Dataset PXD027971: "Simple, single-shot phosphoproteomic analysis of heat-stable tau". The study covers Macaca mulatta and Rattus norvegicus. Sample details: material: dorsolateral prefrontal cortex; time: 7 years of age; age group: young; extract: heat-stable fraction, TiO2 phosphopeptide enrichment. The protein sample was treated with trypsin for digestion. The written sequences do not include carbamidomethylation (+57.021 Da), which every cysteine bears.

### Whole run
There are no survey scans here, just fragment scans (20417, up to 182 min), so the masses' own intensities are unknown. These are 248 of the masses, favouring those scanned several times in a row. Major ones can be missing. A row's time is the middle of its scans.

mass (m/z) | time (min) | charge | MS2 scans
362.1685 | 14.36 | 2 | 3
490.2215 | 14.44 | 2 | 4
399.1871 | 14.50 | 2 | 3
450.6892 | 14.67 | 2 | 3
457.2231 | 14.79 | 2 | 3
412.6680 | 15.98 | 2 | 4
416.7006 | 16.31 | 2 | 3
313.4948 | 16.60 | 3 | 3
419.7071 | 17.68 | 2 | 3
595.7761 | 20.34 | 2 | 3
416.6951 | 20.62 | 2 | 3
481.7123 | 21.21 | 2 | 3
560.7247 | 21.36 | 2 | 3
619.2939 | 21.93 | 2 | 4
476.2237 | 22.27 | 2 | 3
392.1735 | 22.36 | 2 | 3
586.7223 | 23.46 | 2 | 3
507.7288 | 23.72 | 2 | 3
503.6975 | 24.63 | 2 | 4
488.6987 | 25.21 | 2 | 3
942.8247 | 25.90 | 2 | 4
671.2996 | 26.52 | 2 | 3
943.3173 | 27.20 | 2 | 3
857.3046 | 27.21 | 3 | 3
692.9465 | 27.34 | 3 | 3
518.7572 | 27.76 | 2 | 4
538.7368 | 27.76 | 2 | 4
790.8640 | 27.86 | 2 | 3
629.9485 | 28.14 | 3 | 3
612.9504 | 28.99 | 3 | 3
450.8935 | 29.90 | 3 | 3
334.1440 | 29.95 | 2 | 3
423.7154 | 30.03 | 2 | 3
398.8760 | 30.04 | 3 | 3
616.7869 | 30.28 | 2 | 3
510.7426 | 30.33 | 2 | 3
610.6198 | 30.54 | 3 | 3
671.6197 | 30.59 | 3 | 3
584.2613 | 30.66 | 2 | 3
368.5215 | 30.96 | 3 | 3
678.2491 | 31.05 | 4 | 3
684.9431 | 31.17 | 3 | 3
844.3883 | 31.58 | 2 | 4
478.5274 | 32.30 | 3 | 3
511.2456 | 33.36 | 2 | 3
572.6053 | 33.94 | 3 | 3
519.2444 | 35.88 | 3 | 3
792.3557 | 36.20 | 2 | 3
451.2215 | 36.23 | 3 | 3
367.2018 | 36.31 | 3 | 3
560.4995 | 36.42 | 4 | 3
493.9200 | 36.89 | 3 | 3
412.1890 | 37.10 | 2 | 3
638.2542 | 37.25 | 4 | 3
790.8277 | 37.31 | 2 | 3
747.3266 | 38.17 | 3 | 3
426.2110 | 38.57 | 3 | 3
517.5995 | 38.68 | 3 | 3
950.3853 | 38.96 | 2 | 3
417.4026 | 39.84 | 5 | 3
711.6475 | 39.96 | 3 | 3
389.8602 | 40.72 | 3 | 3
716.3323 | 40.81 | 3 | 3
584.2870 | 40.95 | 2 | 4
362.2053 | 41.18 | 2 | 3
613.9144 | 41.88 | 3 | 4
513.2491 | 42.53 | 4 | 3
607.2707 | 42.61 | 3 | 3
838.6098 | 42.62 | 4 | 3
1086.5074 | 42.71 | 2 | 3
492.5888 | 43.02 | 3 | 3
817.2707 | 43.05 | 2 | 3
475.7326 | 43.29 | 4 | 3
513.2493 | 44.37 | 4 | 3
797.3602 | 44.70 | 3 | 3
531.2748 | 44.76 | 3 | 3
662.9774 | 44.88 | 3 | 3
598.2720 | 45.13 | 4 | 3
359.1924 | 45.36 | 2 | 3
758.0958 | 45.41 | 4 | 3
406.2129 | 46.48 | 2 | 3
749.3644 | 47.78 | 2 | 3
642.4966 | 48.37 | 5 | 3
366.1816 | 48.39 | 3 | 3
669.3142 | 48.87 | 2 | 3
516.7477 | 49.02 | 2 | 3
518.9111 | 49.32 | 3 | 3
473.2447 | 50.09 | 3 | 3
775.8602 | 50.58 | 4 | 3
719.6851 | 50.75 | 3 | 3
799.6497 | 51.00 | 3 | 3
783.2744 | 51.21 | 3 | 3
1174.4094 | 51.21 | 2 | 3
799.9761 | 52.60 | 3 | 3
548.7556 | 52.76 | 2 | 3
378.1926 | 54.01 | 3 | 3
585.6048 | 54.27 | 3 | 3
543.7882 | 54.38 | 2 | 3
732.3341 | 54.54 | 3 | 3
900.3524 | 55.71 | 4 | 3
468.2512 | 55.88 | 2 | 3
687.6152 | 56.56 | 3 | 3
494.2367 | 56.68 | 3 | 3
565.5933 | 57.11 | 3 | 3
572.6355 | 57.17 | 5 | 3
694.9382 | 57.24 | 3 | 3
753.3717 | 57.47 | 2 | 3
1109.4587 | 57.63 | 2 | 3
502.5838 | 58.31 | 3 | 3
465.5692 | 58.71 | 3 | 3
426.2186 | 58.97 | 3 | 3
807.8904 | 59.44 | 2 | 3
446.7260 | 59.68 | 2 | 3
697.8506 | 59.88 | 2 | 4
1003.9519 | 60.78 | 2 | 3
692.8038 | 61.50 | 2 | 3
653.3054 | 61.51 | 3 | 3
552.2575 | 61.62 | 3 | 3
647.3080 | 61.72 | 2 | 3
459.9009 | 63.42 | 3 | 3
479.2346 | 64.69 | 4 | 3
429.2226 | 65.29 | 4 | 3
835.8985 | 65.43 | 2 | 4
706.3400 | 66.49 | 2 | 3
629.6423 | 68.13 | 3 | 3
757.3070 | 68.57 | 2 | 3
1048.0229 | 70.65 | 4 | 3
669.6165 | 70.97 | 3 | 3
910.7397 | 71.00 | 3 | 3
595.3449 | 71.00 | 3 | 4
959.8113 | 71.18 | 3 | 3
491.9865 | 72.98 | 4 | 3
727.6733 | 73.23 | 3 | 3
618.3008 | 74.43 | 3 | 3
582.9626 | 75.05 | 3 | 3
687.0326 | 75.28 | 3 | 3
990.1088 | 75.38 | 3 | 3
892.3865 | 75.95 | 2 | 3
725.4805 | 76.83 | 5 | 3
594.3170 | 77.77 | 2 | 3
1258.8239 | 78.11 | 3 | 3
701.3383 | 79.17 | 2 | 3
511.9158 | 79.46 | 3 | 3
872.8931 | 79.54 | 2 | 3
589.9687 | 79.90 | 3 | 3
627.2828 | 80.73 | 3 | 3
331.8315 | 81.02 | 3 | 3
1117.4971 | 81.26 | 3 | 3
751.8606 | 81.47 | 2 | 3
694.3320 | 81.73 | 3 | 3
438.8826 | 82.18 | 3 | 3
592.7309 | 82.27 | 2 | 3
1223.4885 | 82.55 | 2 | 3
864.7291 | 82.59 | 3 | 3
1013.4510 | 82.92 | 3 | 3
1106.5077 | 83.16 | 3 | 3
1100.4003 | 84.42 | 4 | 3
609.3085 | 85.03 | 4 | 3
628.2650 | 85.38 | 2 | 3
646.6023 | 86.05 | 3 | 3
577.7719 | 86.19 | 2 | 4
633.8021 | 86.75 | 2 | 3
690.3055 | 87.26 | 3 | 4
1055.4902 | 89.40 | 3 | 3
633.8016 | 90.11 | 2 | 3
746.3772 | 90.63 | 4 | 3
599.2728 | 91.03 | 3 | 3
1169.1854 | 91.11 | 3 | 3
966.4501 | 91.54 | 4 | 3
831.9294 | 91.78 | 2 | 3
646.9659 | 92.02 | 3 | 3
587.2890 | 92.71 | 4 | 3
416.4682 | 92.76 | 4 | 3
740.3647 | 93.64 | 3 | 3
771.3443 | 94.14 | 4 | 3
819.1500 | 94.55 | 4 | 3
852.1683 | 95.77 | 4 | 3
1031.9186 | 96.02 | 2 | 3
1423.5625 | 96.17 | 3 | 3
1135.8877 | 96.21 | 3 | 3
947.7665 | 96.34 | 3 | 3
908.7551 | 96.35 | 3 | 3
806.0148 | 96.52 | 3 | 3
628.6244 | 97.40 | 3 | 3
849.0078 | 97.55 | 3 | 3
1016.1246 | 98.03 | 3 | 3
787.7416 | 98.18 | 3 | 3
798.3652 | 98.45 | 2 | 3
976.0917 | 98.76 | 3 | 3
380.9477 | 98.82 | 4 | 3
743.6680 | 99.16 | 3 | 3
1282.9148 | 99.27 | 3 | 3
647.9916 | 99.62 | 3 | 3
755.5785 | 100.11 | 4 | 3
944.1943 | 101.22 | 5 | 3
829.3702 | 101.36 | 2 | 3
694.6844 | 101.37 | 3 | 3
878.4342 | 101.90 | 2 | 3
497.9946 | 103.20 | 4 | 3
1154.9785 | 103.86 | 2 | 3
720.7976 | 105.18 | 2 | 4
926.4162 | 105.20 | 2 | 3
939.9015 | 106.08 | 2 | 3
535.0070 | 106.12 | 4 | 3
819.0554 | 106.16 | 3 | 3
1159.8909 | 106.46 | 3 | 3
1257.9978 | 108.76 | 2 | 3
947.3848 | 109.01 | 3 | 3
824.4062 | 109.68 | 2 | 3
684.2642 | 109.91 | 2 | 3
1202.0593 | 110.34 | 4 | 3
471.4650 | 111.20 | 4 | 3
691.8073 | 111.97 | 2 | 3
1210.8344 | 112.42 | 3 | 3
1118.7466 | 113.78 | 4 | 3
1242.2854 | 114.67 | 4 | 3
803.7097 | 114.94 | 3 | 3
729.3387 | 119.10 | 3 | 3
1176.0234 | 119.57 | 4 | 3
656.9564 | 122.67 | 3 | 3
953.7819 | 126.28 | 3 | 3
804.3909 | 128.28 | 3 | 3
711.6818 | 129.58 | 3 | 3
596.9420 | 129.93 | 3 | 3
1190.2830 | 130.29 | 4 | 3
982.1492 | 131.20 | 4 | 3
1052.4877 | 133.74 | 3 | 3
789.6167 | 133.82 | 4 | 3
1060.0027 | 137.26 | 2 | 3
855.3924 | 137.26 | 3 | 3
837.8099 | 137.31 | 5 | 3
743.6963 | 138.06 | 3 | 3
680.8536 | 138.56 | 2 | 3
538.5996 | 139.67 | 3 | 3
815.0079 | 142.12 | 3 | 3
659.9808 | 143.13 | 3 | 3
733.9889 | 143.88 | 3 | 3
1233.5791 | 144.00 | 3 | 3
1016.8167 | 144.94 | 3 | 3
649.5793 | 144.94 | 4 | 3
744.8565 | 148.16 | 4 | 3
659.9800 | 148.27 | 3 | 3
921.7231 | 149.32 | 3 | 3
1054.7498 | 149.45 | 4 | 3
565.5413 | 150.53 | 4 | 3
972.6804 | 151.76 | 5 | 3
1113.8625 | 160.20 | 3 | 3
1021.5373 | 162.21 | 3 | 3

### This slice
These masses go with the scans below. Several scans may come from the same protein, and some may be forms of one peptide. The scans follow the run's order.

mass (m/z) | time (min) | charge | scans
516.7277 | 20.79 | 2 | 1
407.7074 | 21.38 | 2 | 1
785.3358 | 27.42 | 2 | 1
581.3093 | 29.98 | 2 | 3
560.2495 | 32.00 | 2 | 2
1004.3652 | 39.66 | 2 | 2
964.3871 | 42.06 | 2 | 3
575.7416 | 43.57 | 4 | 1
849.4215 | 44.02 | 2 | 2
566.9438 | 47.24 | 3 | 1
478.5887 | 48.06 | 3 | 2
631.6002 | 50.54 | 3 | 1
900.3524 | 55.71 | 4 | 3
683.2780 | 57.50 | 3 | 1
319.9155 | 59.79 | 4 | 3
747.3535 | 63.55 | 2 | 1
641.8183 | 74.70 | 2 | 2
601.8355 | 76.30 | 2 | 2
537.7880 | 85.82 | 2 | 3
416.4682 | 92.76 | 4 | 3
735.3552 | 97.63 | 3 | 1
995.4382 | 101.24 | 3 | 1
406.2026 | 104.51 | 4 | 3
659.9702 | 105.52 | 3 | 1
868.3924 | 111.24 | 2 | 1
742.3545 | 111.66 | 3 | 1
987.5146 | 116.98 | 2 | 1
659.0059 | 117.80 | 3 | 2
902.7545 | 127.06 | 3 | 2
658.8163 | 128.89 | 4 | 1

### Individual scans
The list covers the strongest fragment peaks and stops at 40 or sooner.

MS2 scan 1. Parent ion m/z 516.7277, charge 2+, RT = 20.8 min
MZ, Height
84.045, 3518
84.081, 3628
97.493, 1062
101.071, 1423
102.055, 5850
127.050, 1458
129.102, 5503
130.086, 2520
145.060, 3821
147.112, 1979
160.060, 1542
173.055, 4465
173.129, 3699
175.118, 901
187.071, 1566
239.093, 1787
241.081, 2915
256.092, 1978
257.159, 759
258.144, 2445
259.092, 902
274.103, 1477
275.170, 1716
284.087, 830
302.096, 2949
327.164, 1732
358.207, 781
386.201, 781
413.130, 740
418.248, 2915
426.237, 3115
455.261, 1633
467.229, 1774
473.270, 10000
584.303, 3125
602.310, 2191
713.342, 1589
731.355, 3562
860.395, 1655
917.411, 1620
Peak identities: 473.270 is y4+; 102.055 is immonium E; 129.102 is y1-H2O+; 173.055 is b2+; 145.060 is a2+; 84.081 is immonium K-NH3; 731.355 is y6+; 84.045 is immonium E-H2O; 584.303 is y5-H2O+; 302.096 is b3+; 241.081 is int EE-H2O; 130.086 is y1-NH3+; 258.144 is y2-NH3+; 602.310 is y5+; 147.112 is y1+; 327.164 is int PTQ; 275.170 is y2+; 860.395 is y7+; 455.261 is y4-H2O+; 917.411 is y8+; 713.342 is y6-H2O+; 187.071 is int GE; 274.103 is a3+; 101.071 is immonium Q; 259.092 is int EE; 284.087 is b3-H2O+; 358.207 is y3-H2O+; 257.159 is y2-H2O+; 413.130 is b4-H2O+
Proposed peptides:
1. DGEEEPTQK, 0.99

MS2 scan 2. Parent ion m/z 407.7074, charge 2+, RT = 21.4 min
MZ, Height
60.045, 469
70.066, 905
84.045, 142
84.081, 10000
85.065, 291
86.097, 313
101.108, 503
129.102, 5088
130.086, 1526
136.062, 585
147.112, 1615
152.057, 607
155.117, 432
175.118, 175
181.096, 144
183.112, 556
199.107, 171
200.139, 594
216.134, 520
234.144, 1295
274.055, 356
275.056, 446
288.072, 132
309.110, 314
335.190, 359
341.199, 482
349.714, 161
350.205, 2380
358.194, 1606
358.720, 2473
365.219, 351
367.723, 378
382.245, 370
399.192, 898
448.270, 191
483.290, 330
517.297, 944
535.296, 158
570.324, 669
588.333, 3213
Peak identities: 84.081 is immonium K-NH3; 129.102 is y1-H2O+; 588.333 is y6-H3PO4+; 358.720 is prec-H3PO4++; 147.112 is y1+; 130.086 is y1-NH3+; 234.144 is y2+; 517.297 is y5-H3PO4+; 399.192 is prec-NH3++; 570.324 is b6-H3PO4+; 200.139 is b2+; 183.112 is b2-NH3+; 216.134 is y2-H2O+; 101.108 is a1+; 60.045 is immonium S; 382.245 is b4-H3PO4+; 335.190 is y3+; 483.290 is b5-H3PO4+; 86.097 is immonium L/I; 448.270 is y4+
Proposed peptides:
1. KAS(+79.97)LTSK, 0.99

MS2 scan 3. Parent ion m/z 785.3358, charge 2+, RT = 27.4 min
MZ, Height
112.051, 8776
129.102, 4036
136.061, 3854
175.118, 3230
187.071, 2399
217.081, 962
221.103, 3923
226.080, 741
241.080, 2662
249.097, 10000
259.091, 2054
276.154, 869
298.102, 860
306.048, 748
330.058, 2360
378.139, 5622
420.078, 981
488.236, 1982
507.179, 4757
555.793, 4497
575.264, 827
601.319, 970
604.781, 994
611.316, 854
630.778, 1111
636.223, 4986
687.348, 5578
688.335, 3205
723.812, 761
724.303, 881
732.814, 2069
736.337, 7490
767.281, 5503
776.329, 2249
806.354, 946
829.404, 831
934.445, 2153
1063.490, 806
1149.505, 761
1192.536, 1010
Peak identities: 249.097 is b2+; 378.139 is b3+; 636.223 is b5+; 507.179 is b4+; 221.103 is a2+; 241.080 is int EE-H2O; 187.071 is int EG; 776.329 is prec-H2O++; 934.445 is y8+; 732.814 is b12++; 259.091 is int EE; 630.778 is b10-H2O++; 1192.536 is y10+; 217.081 is y2-H2O+; 806.354 is y7+; 724.303 is b12-NH3++; 575.264 is b9++; 1063.490 is y9+; 723.812 is b12-H2O++; 1149.505 is b9+
Proposed peptides:
1. (-17.03)-QHEEEKKQEEGES, 0.99

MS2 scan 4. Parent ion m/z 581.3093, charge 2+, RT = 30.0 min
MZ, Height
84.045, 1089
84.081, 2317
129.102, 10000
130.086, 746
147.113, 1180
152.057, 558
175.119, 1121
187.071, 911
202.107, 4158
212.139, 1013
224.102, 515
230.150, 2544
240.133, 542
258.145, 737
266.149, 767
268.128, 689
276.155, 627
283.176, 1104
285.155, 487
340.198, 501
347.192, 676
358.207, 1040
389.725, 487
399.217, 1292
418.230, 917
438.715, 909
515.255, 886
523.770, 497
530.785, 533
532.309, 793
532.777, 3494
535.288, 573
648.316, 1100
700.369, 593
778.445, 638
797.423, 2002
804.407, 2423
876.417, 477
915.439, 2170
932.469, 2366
Peak identities: 129.102 is y1-H2O+; 230.150 is b2+; 804.407 is y8+; 932.469 is y9+; 84.081 is immonium K-NH3; 915.439 is y9-NH3+; 147.113 is y1+; 648.316 is y6+; 84.045 is immonium E-H2O; 358.207 is b3+; 212.139 is b2-H2O+; 418.230 is y4+; 130.086 is y1-NH3+; 258.145 is y2-H2O+; 347.192 is y3+; 276.155 is y2+; 530.785 is y10++; 340.198 is b3-H2O+; 285.155 is int QGV
Proposed peptides:
1. TKQGVTEAAEK, 0.99

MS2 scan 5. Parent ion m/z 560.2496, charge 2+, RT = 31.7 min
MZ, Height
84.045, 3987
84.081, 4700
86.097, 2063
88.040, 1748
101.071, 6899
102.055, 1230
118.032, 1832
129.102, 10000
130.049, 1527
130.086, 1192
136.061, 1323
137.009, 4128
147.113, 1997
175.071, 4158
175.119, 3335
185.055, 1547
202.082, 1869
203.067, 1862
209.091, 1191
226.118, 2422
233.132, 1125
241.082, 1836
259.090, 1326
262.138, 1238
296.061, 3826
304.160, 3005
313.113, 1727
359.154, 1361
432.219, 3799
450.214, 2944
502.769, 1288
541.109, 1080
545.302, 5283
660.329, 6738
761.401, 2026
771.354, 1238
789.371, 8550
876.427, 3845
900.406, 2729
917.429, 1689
Peak identities: 789.371 is y6+; 101.071 is immonium Q; 660.329 is y5+; 545.302 is y4+; 175.071 is a2+; 84.045 is immonium E-H2O; 432.219 is y3+; 175.119 is y1+; 304.160 is y2+; 450.214 is y7-H2O++; 900.406 is y7-NH3+; 86.097 is immonium L/I; 203.067 is b2+; 88.040 is a1+; 313.113 is b3-H2O+; 917.429 is y7+; 185.055 is b2-H2O+; 771.354 is y6-H2O+; 102.055 is immonium E
Proposed peptides:
1. DSQEDLQER, 0.99

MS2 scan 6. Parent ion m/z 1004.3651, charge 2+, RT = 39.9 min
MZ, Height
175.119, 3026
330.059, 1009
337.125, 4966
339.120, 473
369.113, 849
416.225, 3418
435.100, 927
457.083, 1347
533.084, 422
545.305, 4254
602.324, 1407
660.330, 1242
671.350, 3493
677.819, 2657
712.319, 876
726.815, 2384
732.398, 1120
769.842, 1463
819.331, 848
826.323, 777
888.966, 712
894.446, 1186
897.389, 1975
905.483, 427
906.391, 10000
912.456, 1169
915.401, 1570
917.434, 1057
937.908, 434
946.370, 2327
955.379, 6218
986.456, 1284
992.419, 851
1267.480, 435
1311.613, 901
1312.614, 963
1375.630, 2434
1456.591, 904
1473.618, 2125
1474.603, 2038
Relative to scan 5, this peptide measures about 888.23 Da heavier. The peaks in common include scan 5's y1+, y4+, y5+ and y7+.
Peak identities: 955.379 is prec-H3PO4++; 545.305 is y4+; 175.119 is y1+; 677.819 is y11-H3PO4++; 726.815 is y11++; 986.456 is y8-H3PO4+; 660.330 is y5+; 917.434 is y7+
Proposed peptides:
1. GTDDS(+79.97)PRDS(+79.97)QEDLQER, 0.80
2. GT(+79.97)DDSPRDS(+79.97)QEDLQER, 0.05
The site of the modification is ambiguous.

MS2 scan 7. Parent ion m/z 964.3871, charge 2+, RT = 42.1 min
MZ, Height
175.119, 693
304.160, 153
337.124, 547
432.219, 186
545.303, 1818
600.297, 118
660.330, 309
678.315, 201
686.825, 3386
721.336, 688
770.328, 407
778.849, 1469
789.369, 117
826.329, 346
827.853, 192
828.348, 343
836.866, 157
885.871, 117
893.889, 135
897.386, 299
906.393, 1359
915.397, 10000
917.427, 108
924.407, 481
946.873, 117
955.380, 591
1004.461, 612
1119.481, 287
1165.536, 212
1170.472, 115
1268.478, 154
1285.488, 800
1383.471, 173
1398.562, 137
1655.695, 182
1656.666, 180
Relative to scan 5, the neutral mass is about 808.28 Da heavier. The peaks in common include scan 5's y1+, y2+, y3+, y4+, y5+, y6+ and y7+.
Peak identities: 915.397 is prec-H3PO4++; 686.825 is y11++; 545.303 is y4+; 778.849 is y13-H3PO4++; 1285.488 is b12-H3PO4+; 175.119 is y1+; 721.336 is y12-H3PO4++; 1004.461 is y8+; 955.380 is prec-H2O++; 770.328 is y12++; 826.329 is b8-H3PO4+; 828.348 is b15-H3PO4++; 660.330 is y5+; 1119.481 is y9+; 678.315 is y11-NH3++; 432.219 is y3+; 1655.695 is b15-H3PO4+; 1383.471 is b12+; 304.160 is y2+; 1398.562 is b13-H3PO4+; 789.369 is y6+; 1170.472 is b11-H3PO4+; 917.427 is y7+
Proposed peptides:
1. GTDDS(+79.97)PRDSQEDLQER, 0.99

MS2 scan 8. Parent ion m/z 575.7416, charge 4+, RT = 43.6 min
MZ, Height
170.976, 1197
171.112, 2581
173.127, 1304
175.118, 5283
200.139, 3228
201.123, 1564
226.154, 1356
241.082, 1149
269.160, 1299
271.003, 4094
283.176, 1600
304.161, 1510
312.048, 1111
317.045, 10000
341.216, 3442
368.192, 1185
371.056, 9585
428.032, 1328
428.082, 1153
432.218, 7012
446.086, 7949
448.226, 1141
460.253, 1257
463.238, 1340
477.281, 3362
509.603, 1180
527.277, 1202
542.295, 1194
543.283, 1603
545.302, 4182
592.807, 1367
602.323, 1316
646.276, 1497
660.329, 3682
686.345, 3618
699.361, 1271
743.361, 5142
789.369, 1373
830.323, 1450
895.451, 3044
Relative to scan 7, this peptide measures about 372.18 Da heavier. Shared peaks include scan 7's y1+, y2+, y3+, y4+, y5+ and y6+.
Peak identities: 432.218 is y3+; 175.118 is y1+; 545.302 is y4+; 660.329 is y5+; 304.161 is y2+; 646.276 is b6+; 830.323 is b8-H3PO4+; 789.369 is y6+
Proposed peptides:
1. TDRGTDDS(+79.97)PRDSQEDLQER, 0.80
2. something unlisted, 0.20

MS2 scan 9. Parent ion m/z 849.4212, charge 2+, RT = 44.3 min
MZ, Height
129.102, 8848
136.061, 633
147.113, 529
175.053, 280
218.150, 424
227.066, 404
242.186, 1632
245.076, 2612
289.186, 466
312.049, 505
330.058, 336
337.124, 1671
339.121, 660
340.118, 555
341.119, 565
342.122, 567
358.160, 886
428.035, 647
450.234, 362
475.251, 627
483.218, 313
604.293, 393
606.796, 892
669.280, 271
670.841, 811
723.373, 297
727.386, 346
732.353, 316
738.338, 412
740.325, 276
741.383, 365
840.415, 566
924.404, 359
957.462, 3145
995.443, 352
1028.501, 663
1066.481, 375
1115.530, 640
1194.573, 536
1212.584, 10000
Peak identities: 1212.584 is y12+; 129.102 is y1-H2O+; 957.462 is y9+; 245.076 is b2+; 242.186 is int LK; 606.796 is y12++; 358.160 is b3+; 670.841 is y13++; 1028.501 is y10+; 1115.530 is y11+; 475.251 is y5+; 840.415 is prec-H2O++; 1194.573 is y12-H2O+; 147.113 is y1+; 289.186 is y3+; 218.150 is y2+; 227.066 is b2-H2O+; 604.293 is y6+; 741.383 is b7+; 727.386 is y14++; 732.353 is y7+; 483.218 is int PQQE; 723.373 is b7-H2O+; 669.280 is int PQQEGE
Proposed peptides:
1. EDLKPSAPQQEGEAAK, 0.99

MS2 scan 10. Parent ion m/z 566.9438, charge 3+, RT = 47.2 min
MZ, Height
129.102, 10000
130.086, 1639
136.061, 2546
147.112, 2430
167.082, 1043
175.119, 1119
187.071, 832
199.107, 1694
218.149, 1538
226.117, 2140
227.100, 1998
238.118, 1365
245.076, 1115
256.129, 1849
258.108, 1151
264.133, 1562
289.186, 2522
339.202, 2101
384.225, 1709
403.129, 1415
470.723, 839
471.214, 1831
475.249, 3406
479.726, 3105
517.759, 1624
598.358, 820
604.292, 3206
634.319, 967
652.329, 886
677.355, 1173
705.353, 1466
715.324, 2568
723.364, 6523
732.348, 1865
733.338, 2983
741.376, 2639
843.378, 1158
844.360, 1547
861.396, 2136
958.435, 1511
Against scan 9, the neutral mass is about 0.98 Da heavier. Shared peaks include scan 9's b2+, b7+, y1+, y2+, y3+, y5+ and y6+. Shifted by that mass: that scan's y7+ to 733.338, y9+ to 958.435.
Peak identities: 129.102 is y1-H2O+; 723.364 is b7-H2O+; 475.249 is y5+; 604.292 is y6+; 479.726 is y9++; 733.338 is y7+; 741.376 is b7+; 715.324 is y7-H2O+; 289.186 is y3+; 147.112 is y1+; 226.117 is int PQ; 861.396 is y8+; 256.129 is int PSA; 471.214 is y9-NH3++; 384.225 is int KPSA; 130.086 is y1-NH3+; 844.360 is y8-NH3+; 218.149 is y2+; 958.435 is y9+; 238.118 is int PSA-H2O; 843.378 is y8-H2O+; 258.108 is int QQ(+0.98); 245.076 is b2+; 652.329 is b6-H2O+; 470.723 is y9-H2O++; 187.071 is int EG
Proposed peptides:
1. EDLKPSAPQQ(+0.98)EGEAAK, 0.55
2. EDLKPSAPQ(+0.98)QEGEAAK, 0.45
The site of the modification is ambiguous.

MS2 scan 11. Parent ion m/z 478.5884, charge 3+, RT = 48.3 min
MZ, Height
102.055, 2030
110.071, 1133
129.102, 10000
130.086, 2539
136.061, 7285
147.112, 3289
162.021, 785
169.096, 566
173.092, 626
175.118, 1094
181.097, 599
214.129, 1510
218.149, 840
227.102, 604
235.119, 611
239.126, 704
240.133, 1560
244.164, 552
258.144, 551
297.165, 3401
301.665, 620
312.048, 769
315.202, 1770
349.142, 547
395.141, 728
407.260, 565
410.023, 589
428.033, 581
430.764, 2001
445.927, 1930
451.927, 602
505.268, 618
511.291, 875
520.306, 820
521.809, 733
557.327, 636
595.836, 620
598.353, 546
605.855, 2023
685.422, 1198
Peak identities: -
Proposed peptides: no confident match

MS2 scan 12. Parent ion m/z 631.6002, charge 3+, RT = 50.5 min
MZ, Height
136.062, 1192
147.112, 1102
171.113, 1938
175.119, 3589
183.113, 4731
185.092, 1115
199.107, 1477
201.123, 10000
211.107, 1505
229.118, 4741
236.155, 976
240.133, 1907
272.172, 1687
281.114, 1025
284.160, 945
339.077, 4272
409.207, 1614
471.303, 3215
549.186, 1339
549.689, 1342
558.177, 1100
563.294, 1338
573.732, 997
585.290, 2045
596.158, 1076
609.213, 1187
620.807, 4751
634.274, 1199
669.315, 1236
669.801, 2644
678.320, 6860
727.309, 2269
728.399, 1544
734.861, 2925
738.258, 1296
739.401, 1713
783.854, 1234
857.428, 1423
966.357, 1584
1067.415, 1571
Peak identities: 201.123 is a2+; 229.118 is b2+; 175.119 is y1+; 471.303 is y4+; 669.801 is y12-H3PO4++; 727.309 is y13-H3PO4++; 211.107 is b2-H2O+; 857.428 is y8-H3PO4+; 783.854 is y14-H3PO4++; 634.274 is y11-H3PO4++; 236.155 is y4++
Proposed peptides:
1. EVIDAS(+79.97)DKEGMS(+79.97)PAKR, 0.99

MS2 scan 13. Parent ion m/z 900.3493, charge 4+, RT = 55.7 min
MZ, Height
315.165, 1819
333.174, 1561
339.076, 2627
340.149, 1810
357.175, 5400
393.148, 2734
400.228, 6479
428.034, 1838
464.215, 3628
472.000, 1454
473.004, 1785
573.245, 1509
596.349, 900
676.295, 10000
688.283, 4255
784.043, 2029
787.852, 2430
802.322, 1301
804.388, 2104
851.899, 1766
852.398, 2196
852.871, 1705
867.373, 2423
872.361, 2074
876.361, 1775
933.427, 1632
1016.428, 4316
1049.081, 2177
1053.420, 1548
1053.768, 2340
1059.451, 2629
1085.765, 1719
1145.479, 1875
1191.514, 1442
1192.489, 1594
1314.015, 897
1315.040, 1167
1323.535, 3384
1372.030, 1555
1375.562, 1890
Peak identities: 676.295 is y6+; 357.175 is b3+; 688.283 is y12-H3PO4++; 464.215 is y4+; 787.852 is y14-H3PO4++; 804.388 is y7+; 1375.562 is y12-H3PO4+; 315.165 is y3-H2O+; 340.149 is b3-NH3+; 933.427 is y8+; 333.174 is y3+; 1372.030 is y24-H3PO4++; 573.245 is b5+; 1191.514 is y10+
Proposed peptides:
1. NLESEGKPEDEGS(+79.97)TEDEAKS(+79.97)DEEEKPDMEGK, 0.55
2. NLESEGKPEDEGST(+79.97)EDEAKS(+79.97)DEEEKPDMEGK, 0.25
3. NLES(+79.97)EGKPEDEGSTEDEAKS(+79.97)DEEEKPDMEGK, 0.05
The site of the modification is ambiguous.

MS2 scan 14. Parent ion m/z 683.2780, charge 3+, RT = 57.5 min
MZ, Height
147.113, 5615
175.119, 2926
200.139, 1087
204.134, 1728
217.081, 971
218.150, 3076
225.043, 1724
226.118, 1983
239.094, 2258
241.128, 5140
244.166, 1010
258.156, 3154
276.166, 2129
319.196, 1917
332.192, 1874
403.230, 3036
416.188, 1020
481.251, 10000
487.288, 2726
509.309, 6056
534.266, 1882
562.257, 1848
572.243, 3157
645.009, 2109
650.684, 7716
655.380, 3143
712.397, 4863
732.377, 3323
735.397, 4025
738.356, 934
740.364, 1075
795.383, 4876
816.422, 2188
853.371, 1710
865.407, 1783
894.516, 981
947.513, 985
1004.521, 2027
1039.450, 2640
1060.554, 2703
Peak identities: 147.113 is y1+; 795.383 is y8+; 572.243 is b6-H3PO4+; 403.230 is y4+; 1039.450 is y10+; 534.266 is y5+; 332.192 is y3+; 204.134 is y2+; 416.188 is b4+; 738.356 is y7+
Proposed peptides:
1. DSGRSS(+79.97)PGGQDEGGFMAQGK, 0.75
2. DSGRS(+79.97)SPGGQDEGGFMAQGK, 0.20
The site of the modification is ambiguous.

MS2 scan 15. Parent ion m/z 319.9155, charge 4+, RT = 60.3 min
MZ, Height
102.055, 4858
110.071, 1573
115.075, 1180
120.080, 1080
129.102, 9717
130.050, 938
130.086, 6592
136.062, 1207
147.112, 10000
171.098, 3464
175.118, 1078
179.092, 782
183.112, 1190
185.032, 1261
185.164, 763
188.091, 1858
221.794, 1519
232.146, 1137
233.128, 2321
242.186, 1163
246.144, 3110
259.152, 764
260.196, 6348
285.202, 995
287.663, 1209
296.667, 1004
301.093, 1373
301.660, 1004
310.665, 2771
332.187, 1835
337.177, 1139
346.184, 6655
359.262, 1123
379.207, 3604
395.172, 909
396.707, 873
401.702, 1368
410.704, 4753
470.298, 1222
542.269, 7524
Peak identities: 147.112 is y1+; 129.102 is y1-H2O+; 346.184 is b6-H3PO4++; 130.086 is y1-NH3+; 260.196 is y2+; 102.055 is immonium E; 410.704 is b7-H3PO4++; 246.144 is b4-H3PO4++; 310.665 is b5-H3PO4++; 110.071 is immonium H; 470.298 is y4-H2O+; 242.186 is y2-H2O+; 359.262 is y3+; 285.202 is b2+; 395.172 is b6++
Proposed peptides:
1. RKS(+79.97)HEAEVLK, 0.99

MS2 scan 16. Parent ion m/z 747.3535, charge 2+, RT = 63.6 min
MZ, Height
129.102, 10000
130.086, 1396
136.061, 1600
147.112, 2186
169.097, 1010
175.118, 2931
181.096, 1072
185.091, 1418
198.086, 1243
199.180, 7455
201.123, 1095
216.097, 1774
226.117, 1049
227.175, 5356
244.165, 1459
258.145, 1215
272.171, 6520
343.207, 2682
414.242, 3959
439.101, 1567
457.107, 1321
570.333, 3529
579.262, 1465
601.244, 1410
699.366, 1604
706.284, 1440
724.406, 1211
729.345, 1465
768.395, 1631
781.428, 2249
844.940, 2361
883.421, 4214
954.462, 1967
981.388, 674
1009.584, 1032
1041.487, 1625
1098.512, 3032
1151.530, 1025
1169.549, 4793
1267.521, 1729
Peak identities: 199.180 is a2+; 272.171 is y2+; 227.175 is b2+; 1169.549 is y13-H3PO4+; 883.421 is b10-H3PO4+; 414.242 is y4+; 570.333 is y6+; 1098.512 is y12-H3PO4+; 175.118 is y1+; 343.207 is y3+; 954.462 is y10-H3PO4+; 216.097 is int AGS; 1267.521 is y13+; 768.395 is y8-H3PO4+; 1041.487 is y11-H3PO4+; 198.086 is int AGS-H2O; 169.097 is int AP; 981.388 is b10+
Proposed peptides:
1. ILAGSADS(+79.97)EGVAAPR, 0.99

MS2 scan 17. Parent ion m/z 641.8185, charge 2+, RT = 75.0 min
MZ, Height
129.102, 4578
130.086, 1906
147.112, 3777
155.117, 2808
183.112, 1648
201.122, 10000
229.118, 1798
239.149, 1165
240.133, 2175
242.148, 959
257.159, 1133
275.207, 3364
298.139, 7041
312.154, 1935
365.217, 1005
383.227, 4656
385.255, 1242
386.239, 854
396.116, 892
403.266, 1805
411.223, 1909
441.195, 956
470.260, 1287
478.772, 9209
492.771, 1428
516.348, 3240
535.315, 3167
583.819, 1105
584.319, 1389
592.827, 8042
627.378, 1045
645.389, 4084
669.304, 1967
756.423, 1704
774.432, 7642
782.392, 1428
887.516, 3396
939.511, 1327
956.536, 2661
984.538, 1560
Peak identities: 201.122 is a2+; 478.772 is y8-H3PO4++; 592.827 is prec-H3PO4++; 774.432 is y6+; 298.139 is b3-H3PO4+; 129.102 is y1-H2O+; 645.389 is y5+; 147.112 is y1+; 887.516 is y7+; 275.207 is y2+; 516.348 is y4+; 535.315 is y9-H3PO4++; 956.536 is y8-H3PO4+; 669.304 is b6-H3PO4+; 411.223 is b4-H3PO4+; 130.086 is y1-NH3+; 403.266 is y3+; 229.118 is b2+; 756.423 is y6-H2O+; 782.392 is b7-H3PO4+; 385.255 is y3-H2O+; 257.159 is int QK; 627.378 is y5-H2O+; 242.148 is int IQ; 396.116 is b3+; 386.239 is y3-NH3+
Proposed peptides:
1. DLS(+79.97)LEEIQKK, 0.99

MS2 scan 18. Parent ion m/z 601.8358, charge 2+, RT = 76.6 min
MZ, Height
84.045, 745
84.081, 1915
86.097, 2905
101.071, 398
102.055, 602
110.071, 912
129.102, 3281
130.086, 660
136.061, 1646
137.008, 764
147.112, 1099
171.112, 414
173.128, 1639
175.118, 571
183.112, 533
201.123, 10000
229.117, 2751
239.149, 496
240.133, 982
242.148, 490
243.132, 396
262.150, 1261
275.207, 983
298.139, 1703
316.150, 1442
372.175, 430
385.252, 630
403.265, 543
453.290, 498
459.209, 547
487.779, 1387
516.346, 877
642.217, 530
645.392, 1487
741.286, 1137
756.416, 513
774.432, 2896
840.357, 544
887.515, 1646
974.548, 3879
Against scan 17, this peptide measures about 79.97 Da lighter. Recurring here: that scan's b2+, y1+, y2+, y3+, y4+, y5+, y6+ and y7+. Moved by the same mass: that scan's b3+ to 316.150.
Peak identities: 201.123 is a2+; 974.548 is y8+; 129.102 is y1-H2O+; 86.097 is immonium L/I; 774.432 is y6+; 229.117 is b2+; 84.081 is immonium K-NH3; 298.139 is b3-H2O+; 887.515 is y7+; 645.392 is y5+; 316.150 is b3+; 487.779 is y8++; 147.112 is y1+; 275.207 is y2+; 516.346 is y4+; 84.045 is immonium E-H2O; 130.086 is y1-NH3+; 385.252 is y3-H2O+; 102.055 is immonium E; 459.209 is int SLEE; 403.265 is y3+; 756.416 is y6-H2O+; 242.148 is int IQ; 372.175 is int LEE; 101.071 is immonium Q; 243.132 is int LE
Proposed peptides:
1. DLSLEEIQKK, 0.99

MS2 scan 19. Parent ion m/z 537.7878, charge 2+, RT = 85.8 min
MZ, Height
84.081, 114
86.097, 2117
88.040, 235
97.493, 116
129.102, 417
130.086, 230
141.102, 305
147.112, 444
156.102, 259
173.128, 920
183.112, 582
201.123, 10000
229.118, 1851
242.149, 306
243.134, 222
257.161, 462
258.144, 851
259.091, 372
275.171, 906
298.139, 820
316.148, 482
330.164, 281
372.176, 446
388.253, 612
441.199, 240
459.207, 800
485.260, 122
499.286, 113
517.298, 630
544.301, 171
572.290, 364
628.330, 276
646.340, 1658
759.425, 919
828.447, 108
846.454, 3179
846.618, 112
Compared with scan 18, the neutral mass is about 128.10 Da lighter. Shared peaks include scan 18's b2+, b3+ and y1+. Shifted by that mass: that scan's y3+ to 275.171 (y2+ here), y4+ to 388.253 (y3+ here), y5+ to 517.298 (y4+ here), y6+ to 646.340 (y5+ here), y7+ to 759.425 (y6+ here).
Peak identities: 201.123 is a2+; 846.454 is y7+; 86.097 is immonium L/I; 229.118 is b2+; 646.340 is y5+; 759.425 is y6+; 275.171 is y2+; 258.144 is y2-NH3+; 298.139 is b3-H2O+; 459.207 is int SLEE; 517.298 is y4+; 388.253 is y3+; 316.148 is b3+; 257.161 is y2-H2O+; 372.176 is int LEE; 147.112 is y1+; 129.102 is y1-H2O+; 259.091 is int EE; 242.149 is int IQ; 330.164 is int SLE; 628.330 is y5-H2O+; 88.040 is a1+; 130.086 is y1-NH3+; 243.134 is int LE; 485.260 is int LEEI; 84.081 is immonium K-NH3; 499.286 is y4-H2O+; 828.447 is y7-H2O+
Proposed peptides:
1. DLSLEEIQK, 0.99

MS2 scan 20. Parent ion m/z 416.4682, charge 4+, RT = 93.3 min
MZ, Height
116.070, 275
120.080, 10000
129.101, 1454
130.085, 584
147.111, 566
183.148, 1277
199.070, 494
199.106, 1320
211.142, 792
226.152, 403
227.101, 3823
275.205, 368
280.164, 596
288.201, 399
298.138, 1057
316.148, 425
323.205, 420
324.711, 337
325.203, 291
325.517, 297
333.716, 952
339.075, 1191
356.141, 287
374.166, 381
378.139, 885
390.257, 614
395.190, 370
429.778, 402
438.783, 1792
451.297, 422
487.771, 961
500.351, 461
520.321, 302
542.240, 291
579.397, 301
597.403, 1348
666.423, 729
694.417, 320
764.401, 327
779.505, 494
Peak identities: 120.080 is immonium F; 227.101 is int PE; 438.783 is y8-H3PO4++; 129.101 is y1-H2O+; 597.403 is y5+; 199.106 is int PE-CO; 183.148 is int PL-CO; 298.138 is b3-H2O+; 487.771 is y8++; 333.716 is y6-H3PO4++; 378.139 is int PLS(+79.97); 211.142 is int PL; 666.423 is y6-H3PO4+; 390.257 is y7-H3PO4++; 130.085 is y1-NH3+; 147.111 is y1+; 199.070 is b2-H2O+; 779.505 is y7-H3PO4+; 500.351 is y4+; 316.148 is b3+; 451.297 is int PPKK; 323.205 is int PPK; 226.152 is int PK; 374.166 is int PEF; 395.190 is b4-H2O+; 275.205 is y2+; 764.401 is y6+; 325.517 is y8+++; 542.240 is b5+
Proposed peptides:
1. ESVPEFPLS(+79.97)PPKKK, 0.99

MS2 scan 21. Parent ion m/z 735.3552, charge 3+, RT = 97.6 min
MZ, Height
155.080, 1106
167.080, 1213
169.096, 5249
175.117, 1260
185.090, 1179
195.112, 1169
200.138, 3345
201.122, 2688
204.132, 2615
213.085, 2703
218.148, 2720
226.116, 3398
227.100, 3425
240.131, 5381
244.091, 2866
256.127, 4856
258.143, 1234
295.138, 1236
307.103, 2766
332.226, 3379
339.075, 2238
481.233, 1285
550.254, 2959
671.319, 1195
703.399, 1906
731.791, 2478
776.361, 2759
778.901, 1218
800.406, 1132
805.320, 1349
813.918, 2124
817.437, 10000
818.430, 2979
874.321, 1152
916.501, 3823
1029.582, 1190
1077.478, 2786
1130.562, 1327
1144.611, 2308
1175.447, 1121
Peak identities: 817.437 is y7+; 169.096 is b2+; 256.127 is b3+; 916.501 is y8+; 227.100 is int PE; 226.116 is int PQ; 332.226 is y3+; 550.254 is b6-H3PO4+; 244.091 is int NE; 1077.478 is b11-H3PO4+; 776.361 is b8-H3PO4+; 204.132 is y2+; 1144.611 is y10+; 703.399 is y6+; 481.233 is b5+; 778.901 is y14++; 167.080 is int SP-H2O; 1029.582 is y9+; 185.090 is int SP; 874.321 is b8+; 800.406 is y7-NH3+; 1175.447 is b11+
Proposed peptides:
1. PASPQS(+79.97)PESVDLVNEELKGK, 0.98

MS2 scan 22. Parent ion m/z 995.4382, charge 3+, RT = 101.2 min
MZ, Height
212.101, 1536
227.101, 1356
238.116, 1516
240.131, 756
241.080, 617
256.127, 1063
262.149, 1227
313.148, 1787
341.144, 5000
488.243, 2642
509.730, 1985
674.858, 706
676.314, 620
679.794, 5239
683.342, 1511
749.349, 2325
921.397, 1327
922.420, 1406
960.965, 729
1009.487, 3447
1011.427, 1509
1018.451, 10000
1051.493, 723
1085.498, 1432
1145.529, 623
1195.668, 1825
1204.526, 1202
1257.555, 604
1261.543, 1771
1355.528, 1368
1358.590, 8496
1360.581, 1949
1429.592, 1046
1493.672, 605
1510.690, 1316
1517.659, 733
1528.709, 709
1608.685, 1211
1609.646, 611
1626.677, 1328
Peak identities: 1018.451 is y9+; 1358.590 is y13+; 679.794 is y13++; 341.144 is int NPE; 488.243 is y4+; 749.349 is y6+; 509.730 is y9++; 313.148 is int SAPG; 1261.543 is y12+; 212.101 is int NP; 238.116 is int SAP-H2O; 1011.427 is b9+; 1355.528 is b12+; 227.101 is int EP; 1626.677 is b15+; 921.397 is y8+; 262.149 is y2+; 1204.526 is y11+; 256.127 is int SAP; 1528.709 is b15-H3PO4+; 1609.646 is b15-NH3+; 1257.555 is b12-H3PO4+
Proposed peptides:
1. KALDSSS(+79.97)LENDDLSAPGGEPGDFNPESR, 0.30
2. KALDS(+79.97)SSLENDDLSAPGGEPGDFNPESR, 0.30
3. KALDSS(+79.97)SLENDDLSAPGGEPGDFNPESR, 0.30
The site of the modification is ambiguous.

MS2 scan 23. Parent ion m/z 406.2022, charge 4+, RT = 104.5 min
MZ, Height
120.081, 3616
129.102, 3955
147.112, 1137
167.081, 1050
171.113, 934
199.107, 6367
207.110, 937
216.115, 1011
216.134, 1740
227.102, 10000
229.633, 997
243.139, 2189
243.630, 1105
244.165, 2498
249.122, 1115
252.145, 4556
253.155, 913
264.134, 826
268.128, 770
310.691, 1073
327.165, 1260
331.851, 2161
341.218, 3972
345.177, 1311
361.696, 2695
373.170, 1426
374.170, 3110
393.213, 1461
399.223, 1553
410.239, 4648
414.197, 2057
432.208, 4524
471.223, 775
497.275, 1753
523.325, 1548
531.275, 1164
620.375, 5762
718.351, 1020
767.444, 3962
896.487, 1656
Peak identities: 227.102 is int PE; 199.107 is b2-NH3+; 620.375 is y6-H3PO4+; 410.239 is y4-H3PO4+; 432.208 is b4+; 341.218 is y3+; 767.444 is y7-H3PO4+; 129.102 is y1-H2O+; 120.081 is immonium F; 374.170 is int PEF; 244.165 is y2+; 414.197 is b4-H2O+; 497.275 is y9-H3PO4++; 216.134 is b2+; 896.487 is y8-H3PO4+; 523.325 is y5-H3PO4+; 345.177 is b3+; 327.165 is b3-H2O+; 531.275 is b5+; 147.112 is y1+; 310.691 is y6-H3PO4++; 718.351 is y6+; 171.113 is y3++; 471.223 is int PEFP
Proposed peptides:
1. SKESVPEFPLS(+79.97)PPK, 0.99

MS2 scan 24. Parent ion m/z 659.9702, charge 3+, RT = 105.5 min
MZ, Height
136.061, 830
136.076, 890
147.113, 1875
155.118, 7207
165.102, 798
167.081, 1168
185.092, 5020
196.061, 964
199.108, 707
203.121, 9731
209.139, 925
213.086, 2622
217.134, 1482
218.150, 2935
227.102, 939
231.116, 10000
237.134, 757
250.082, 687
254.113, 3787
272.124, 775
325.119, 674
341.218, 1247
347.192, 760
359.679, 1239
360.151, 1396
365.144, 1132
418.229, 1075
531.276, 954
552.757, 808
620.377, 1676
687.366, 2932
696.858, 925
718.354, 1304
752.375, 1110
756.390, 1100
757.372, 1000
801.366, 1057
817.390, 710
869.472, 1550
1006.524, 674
Peak identities: 185.092 is a2+; 254.113 is int AAE-H2O; 218.150 is y2+; 687.366 is y7+; 213.086 is b2+; 147.113 is y1+; 869.472 is y9-H3PO4+; 360.151 is b3+; 756.390 is y8-H3PO4+; 418.229 is y4+; 801.366 is y15-NH3++; 696.858 is y14-H3PO4++; 552.757 is y10++; 272.124 is int AAE; 347.192 is y3+; 1006.524 is y10-H3PO4+
Proposed peptides:
1. DPFQESGLHLS(+79.97)PTAAEAK, 0.99

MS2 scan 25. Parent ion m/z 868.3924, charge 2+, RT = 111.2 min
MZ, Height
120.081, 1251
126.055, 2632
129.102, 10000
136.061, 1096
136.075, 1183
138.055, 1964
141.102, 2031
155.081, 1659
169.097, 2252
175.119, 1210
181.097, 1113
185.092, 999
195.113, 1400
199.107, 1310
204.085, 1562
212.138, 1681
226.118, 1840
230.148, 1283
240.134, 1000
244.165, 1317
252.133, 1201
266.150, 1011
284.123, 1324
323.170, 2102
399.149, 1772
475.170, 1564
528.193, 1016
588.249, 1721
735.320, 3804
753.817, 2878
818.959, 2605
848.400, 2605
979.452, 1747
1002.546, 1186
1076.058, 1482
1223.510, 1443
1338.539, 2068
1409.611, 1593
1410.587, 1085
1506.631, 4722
Peak identities: 1506.631 is y12+; 735.320 is y5+; 753.817 is y12++; 848.400 is y6+; 1338.539 is y10+; 399.149 is int PADD; 979.452 is y7+; 588.249 is y4+; 212.138 is b2-H2O+; 475.170 is y3+; 1223.510 is y9+; 284.123 is int PAD; 230.148 is b2+; 120.081 is immonium F; 175.119 is y1+; 136.075 is immonium Y; 528.193 is int PADDE
Proposed peptides:
1. TKPADDEMLFIY(+79.97)GR, 0.99

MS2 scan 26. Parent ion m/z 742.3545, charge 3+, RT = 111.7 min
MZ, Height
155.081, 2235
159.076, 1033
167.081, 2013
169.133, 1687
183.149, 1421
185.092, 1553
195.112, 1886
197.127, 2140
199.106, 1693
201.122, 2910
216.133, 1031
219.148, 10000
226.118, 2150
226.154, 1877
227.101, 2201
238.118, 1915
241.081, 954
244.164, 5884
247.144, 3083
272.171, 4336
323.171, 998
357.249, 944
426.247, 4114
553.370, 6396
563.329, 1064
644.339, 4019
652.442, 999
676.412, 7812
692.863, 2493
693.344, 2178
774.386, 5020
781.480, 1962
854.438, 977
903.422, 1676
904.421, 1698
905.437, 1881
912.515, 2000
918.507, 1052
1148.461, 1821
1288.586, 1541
Peak identities: 219.148 is a2+; 553.370 is y5+; 244.164 is y2+; 247.144 is b2+; 912.515 is y8+; 781.480 is y7+; 905.437 is y16-H3PO4++; 226.154 is y2-H2O+; 652.442 is y6+; 357.249 is y3+
Proposed peptides:
1. FVASKS(+79.97)PEEEEMEVPVLPK, 0.70
2. FVAS(+79.97)KSPEEEEMEVPVLPK, 0.15
The site of the modification is ambiguous.

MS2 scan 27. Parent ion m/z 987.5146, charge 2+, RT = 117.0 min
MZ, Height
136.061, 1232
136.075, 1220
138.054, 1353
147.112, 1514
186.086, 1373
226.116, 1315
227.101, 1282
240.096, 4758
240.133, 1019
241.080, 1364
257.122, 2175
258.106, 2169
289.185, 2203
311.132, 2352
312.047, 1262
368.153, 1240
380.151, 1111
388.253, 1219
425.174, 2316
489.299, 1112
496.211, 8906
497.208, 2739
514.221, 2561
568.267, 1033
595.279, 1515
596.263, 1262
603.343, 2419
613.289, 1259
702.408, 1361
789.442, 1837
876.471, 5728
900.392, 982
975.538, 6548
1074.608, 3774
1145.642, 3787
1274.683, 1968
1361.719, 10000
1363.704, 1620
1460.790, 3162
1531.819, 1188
Peak identities: 1361.719 is y14+; 496.211 is b5-H2O+; 975.538 is y10+; 876.471 is y9+; 240.096 is b2-H2O+; 1145.642 is y12+; 1074.608 is y11+; 1460.790 is y15+; 514.221 is b5+; 603.343 is y6+; 311.132 is b3-H2O+; 425.174 is b4-H2O+; 289.185 is y3+; 257.122 is int ANA; 258.106 is b2+; 1274.683 is y13+; 789.442 is y8+; 595.279 is b6-H2O+; 147.112 is y1+; 186.086 is int AN; 241.080 is b2-NH3+; 702.408 is y7+; 596.263 is b6-NH3+; 613.289 is b6+; 388.253 is y4+; 1531.819 is y16+; 489.299 is y5+; 900.392 is b9+
Proposed peptides:
1. EQANAVSEAVVSSVNTVAAK, 0.99

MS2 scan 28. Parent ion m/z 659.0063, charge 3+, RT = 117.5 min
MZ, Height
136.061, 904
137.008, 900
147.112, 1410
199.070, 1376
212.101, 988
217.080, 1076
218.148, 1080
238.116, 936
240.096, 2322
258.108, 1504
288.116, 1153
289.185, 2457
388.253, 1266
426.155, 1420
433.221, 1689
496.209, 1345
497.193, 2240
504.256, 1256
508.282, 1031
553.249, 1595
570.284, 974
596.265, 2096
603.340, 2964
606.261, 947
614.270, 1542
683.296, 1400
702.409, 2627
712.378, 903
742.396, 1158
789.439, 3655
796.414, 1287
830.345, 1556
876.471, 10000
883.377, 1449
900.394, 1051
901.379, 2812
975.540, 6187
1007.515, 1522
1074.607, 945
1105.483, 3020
Compared with scan 27, this peptide measures about 0.98 Da heavier. Recurring here: scan 27's y3+, y4+, y6+, y7+, y8+, y9+, y10+ and y11+. Moved by the same mass: that scan's b6+ to 614.270, b9+ to 901.379.
Peak identities: 876.471 is y9+; 975.540 is y10+; 789.439 is y8+; 603.340 is y6+; 901.379 is b9+; 702.409 is y7+; 289.185 is y3+; 240.096 is b2-H2O+; 497.193 is b5-H2O+; 596.265 is b6-H2O+; 830.345 is b8+; 614.270 is b6+; 258.108 is b2+; 883.377 is b9-H2O+; 426.155 is b4-H2O+; 147.112 is y1+; 683.296 is b7-H2O+; 199.070 is int SE-H2O; 388.253 is y4+; 288.116 is int SEA; 218.148 is y2+; 217.080 is int SE; 1074.607 is y11+
Proposed peptides:
1. EQAN(+0.98)AVSEAVVSSVNTVAAK, 0.95

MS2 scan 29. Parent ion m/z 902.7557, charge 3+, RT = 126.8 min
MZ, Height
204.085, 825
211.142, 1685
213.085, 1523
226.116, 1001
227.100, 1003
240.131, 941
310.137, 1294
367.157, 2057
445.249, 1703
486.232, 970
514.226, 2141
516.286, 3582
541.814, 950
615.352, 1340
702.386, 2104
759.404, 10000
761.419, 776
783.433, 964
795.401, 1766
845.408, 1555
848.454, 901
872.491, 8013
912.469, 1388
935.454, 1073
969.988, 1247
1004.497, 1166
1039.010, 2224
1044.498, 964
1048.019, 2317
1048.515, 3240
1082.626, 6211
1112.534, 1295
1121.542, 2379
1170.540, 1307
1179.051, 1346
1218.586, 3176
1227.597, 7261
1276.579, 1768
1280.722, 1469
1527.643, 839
Peak identities: 759.404 is y9+; 872.491 is y10+; 1227.597 is y24-H3PO4++; 1082.626 is y12+; 516.286 is y6+; 1048.515 is y21-H3PO4++ isotope; 1121.542 is y22-H3PO4++; 1048.019 is y21-H3PO4++; 514.226 is b5+; 702.386 is y8+; 367.157 is b4+; 1276.579 is y24++; 445.249 is y5+; 211.142 is int PI; 213.085 is int PD; 1280.722 is y14+; 912.469 is y18++; 1179.051 is y23-H3PO4++; 615.352 is y7+; 1170.540 is y22++; 310.137 is int PPD; 969.988 is y19++; 1004.497 is y20-H3PO4++; 227.100 is int EP; 486.232 is a5+; 783.433 is y16++; 1044.498 is y20-H2O++; 541.814 is y12++
Proposed peptides:
1. GPPDFSS(+79.97)DEEREPTPILGSVAAAAGR, 0.95

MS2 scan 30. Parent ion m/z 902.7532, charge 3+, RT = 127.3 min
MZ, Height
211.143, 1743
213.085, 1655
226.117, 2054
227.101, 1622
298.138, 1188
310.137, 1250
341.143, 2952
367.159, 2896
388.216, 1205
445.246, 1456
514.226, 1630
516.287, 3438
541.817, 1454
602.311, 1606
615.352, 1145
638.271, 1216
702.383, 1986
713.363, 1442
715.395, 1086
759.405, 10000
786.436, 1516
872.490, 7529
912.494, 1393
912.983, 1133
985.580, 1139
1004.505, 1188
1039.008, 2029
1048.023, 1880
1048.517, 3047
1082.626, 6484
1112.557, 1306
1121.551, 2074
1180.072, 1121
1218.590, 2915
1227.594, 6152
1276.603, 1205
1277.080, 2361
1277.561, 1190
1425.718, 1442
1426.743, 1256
Same precursor as scan 29. Shared peaks include that scan's y6+, y7+, y8+, y9+, y10+, y12+, y12++ and y24++.
Peak identities: 759.405 is y9+; 872.490 is y10+; 1082.626 is y12+; 1227.594 is y24-H3PO4++; 516.287 is y6+; 1048.517 is y21-H3PO4++ isotope; 367.159 is b4+; 1121.551 is y22-H3PO4++; 702.383 is y8+; 1048.023 is y21-H3PO4++; 211.143 is int PI; 213.085 is int PD; 514.226 is b5+; 227.101 is int EP; 445.246 is y5+; 541.817 is y12++; 912.494 is y18++; 310.137 is int PPD; 1276.603 is y24++; 1004.505 is y20-H3PO4++; 615.352 is y7+; 985.580 is y11+
Proposed peptides:
1. GPPDFSS(+79.97)DEEREPTPILGSVAAAAGR, 0.80
2. GPPDFSSDEEREPT(+79.97)PILGSVAAAAGR, 0.10
The site of the modification is ambiguous.

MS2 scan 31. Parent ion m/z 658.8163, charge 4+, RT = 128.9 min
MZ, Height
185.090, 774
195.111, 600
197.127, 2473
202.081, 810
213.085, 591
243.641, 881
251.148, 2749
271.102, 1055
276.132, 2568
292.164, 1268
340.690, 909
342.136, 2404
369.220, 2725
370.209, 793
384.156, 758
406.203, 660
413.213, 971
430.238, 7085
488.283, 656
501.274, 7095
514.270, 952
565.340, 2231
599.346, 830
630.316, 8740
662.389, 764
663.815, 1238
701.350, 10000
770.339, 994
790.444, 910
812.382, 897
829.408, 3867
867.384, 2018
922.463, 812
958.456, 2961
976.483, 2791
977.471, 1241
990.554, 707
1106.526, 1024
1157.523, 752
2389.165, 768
Peak identities: 701.350 is y7+; 630.316 is y6+; 501.274 is y5+; 430.238 is y4+; 829.408 is y8+; 958.456 is y9-H2O+; 976.483 is y9+; 251.148 is int IH; 276.132 is int FQ; 197.127 is int PV; 342.136 is b4-H3PO4+; 271.102 is b3-H3PO4+; 770.339 is b15-H2O++; 413.213 is y4-NH3+; 812.382 is y8-NH3+; 202.081 is b2+; 185.090 is int SP; 1157.523 is b11+; 406.203 is y8-H2O++
Proposed peptides:
1. SNS(+79.97)APLIHGLSDTSPVFQAEAPSAR, 0.55
2. SNSAPLIHGLSDTS(+79.97)PVFQAEAPSAR, 0.15
3. SNSAPLIHGLS(+79.97)DTSPVFQAEAPSAR, 0.10
4. S(+79.97)NSAPLIHGLSDTSPVFQAEAPSAR, 0.05
5. something unlisted, 0.15
The site of the modification is ambiguous.

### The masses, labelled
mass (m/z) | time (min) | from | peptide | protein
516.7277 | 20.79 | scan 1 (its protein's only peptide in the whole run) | DGEEEPTQK | C1QBP (rests on one peptide)
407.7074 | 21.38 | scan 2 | KAS(+79.97)LTSK | UBA domain-containing protein (G7MDT8)
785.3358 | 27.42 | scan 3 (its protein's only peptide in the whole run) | (-17.03)-QHEEEKKQEEGES | Alpha-1-acid glycoprotein (G7NG41) (rests on one peptide)
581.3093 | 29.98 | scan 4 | TKQGVTEAAEK | Gamma-synuclein (A0A8J8XDQ0) (or a close relative)
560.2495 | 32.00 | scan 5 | DSQEDLQER | TCEAL5
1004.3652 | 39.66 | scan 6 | GTDDS(+79.97)PRDS(+79.97)QEDLQER (site uncertain) | TCEAL5
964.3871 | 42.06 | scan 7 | GTDDS(+79.97)PRDSQEDLQER | TCEAL5
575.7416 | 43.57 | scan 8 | TDRGTDDS(+79.97)PRDSQEDLQER (uncertain) | TCEAL5, if the peptide is right
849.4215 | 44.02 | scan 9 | EDLKPSAPQQEGEAAK | Gamma-synuclein (A0A8J8XDQ0)
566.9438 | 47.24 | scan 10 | EDLKPSAPQQ(+0.98)EGEAAK (site uncertain) | Gamma-synuclein (A0A8J8XDQ0)
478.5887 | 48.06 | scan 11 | not assigned | -
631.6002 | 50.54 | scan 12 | EVIDAS(+79.97)DKEGMS(+79.97)PAKR | PRP4K
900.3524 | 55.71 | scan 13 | NLESEGKPEDEGS(+79.97)TEDEAKS(+79.97)DEEEKPDMEGK (site uncertain) | TCEAL5
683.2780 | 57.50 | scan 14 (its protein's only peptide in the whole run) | DSGRSS(+79.97)PGGQDEGGFMAQGK (site uncertain) | PXN (rests on one peptide)
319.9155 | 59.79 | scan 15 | RKS(+79.97)HEAEVLK | Stathmin (G7MHQ3)
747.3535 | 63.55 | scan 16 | ILAGSADS(+79.97)EGVAAPR | PCSK1N
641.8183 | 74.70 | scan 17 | DLS(+79.97)LEEIQKK | Stathmin (G7MHQ3) (or a close relative)
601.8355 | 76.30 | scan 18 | DLSLEEIQKK | Stathmin (G7MHQ3) (or a close relative)
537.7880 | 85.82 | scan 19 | DLSLEEIQK | Stathmin (G7MHQ3) (or a close relative)
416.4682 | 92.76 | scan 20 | ESVPEFPLS(+79.97)PPKKK | Stathmin (G7MHQ3)
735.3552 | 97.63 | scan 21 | PASPQS(+79.97)PESVDLVNEELKGK | SLC9A1
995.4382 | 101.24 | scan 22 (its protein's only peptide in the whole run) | KALDSSS(+79.97)LENDDLSAPGGEPGDFNPESR (site uncertain) | LRRFIP1 (rests on one peptide)
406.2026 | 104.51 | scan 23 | SKESVPEFPLS(+79.97)PPK | Stathmin (G7MHQ3)
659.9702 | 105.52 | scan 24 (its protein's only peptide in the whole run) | DPFQESGLHLS(+79.97)PTAAEAK | SLC9A3R2 (rests on one peptide)
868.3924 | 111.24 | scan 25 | TKPADDEMLFIY(+79.97)GR | DBI
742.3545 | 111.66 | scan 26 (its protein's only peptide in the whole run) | FVASKS(+79.97)PEEEEMEVPVLPK (site uncertain) | NUP153 (rests on one peptide)
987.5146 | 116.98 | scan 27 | EQANAVSEAVVSSVNTVAAK | Gamma-synuclein (A0A8J8XDQ0)
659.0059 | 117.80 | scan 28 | EQAN(+0.98)AVSEAVVSSVNTVAAK | Gamma-synuclein (A0A8J8XDQ0)
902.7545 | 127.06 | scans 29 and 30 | GPPDFSS(+79.97)DEEREPTPILGSVAAAAGR | TMPO
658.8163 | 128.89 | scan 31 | SNS(+79.97)APLIHGLSDTSPVFQAEAPSAR (site uncertain) | FAM122A

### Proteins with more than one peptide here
- Scans 4, 9, 10, 27 and 28: 3 peptides of Gamma-synuclein (EGK_19662, A0A8J8XDQ0). These scans cover residues 22-32, 61-80 and 98-113 of its 127 residues. 1 of the peptides could also come from a close relative.
- Scans 5, 6, 7 and 13: 3 peptides of Transcription elongation factor A like 5 (TCEAL5, F6XD25). These scans cover residues 17-47 and 123-138 of its 206 residues. Scan 8 may belong here too.
- Scans 15, 17, 18, 19, 20 and 23: 5 peptides of Stathmin (EGK_00403, G7MHQ3). These scans cover residues 27-52 and 60-69 of its 148 residues. 2 of the peptides could also come from a close relative.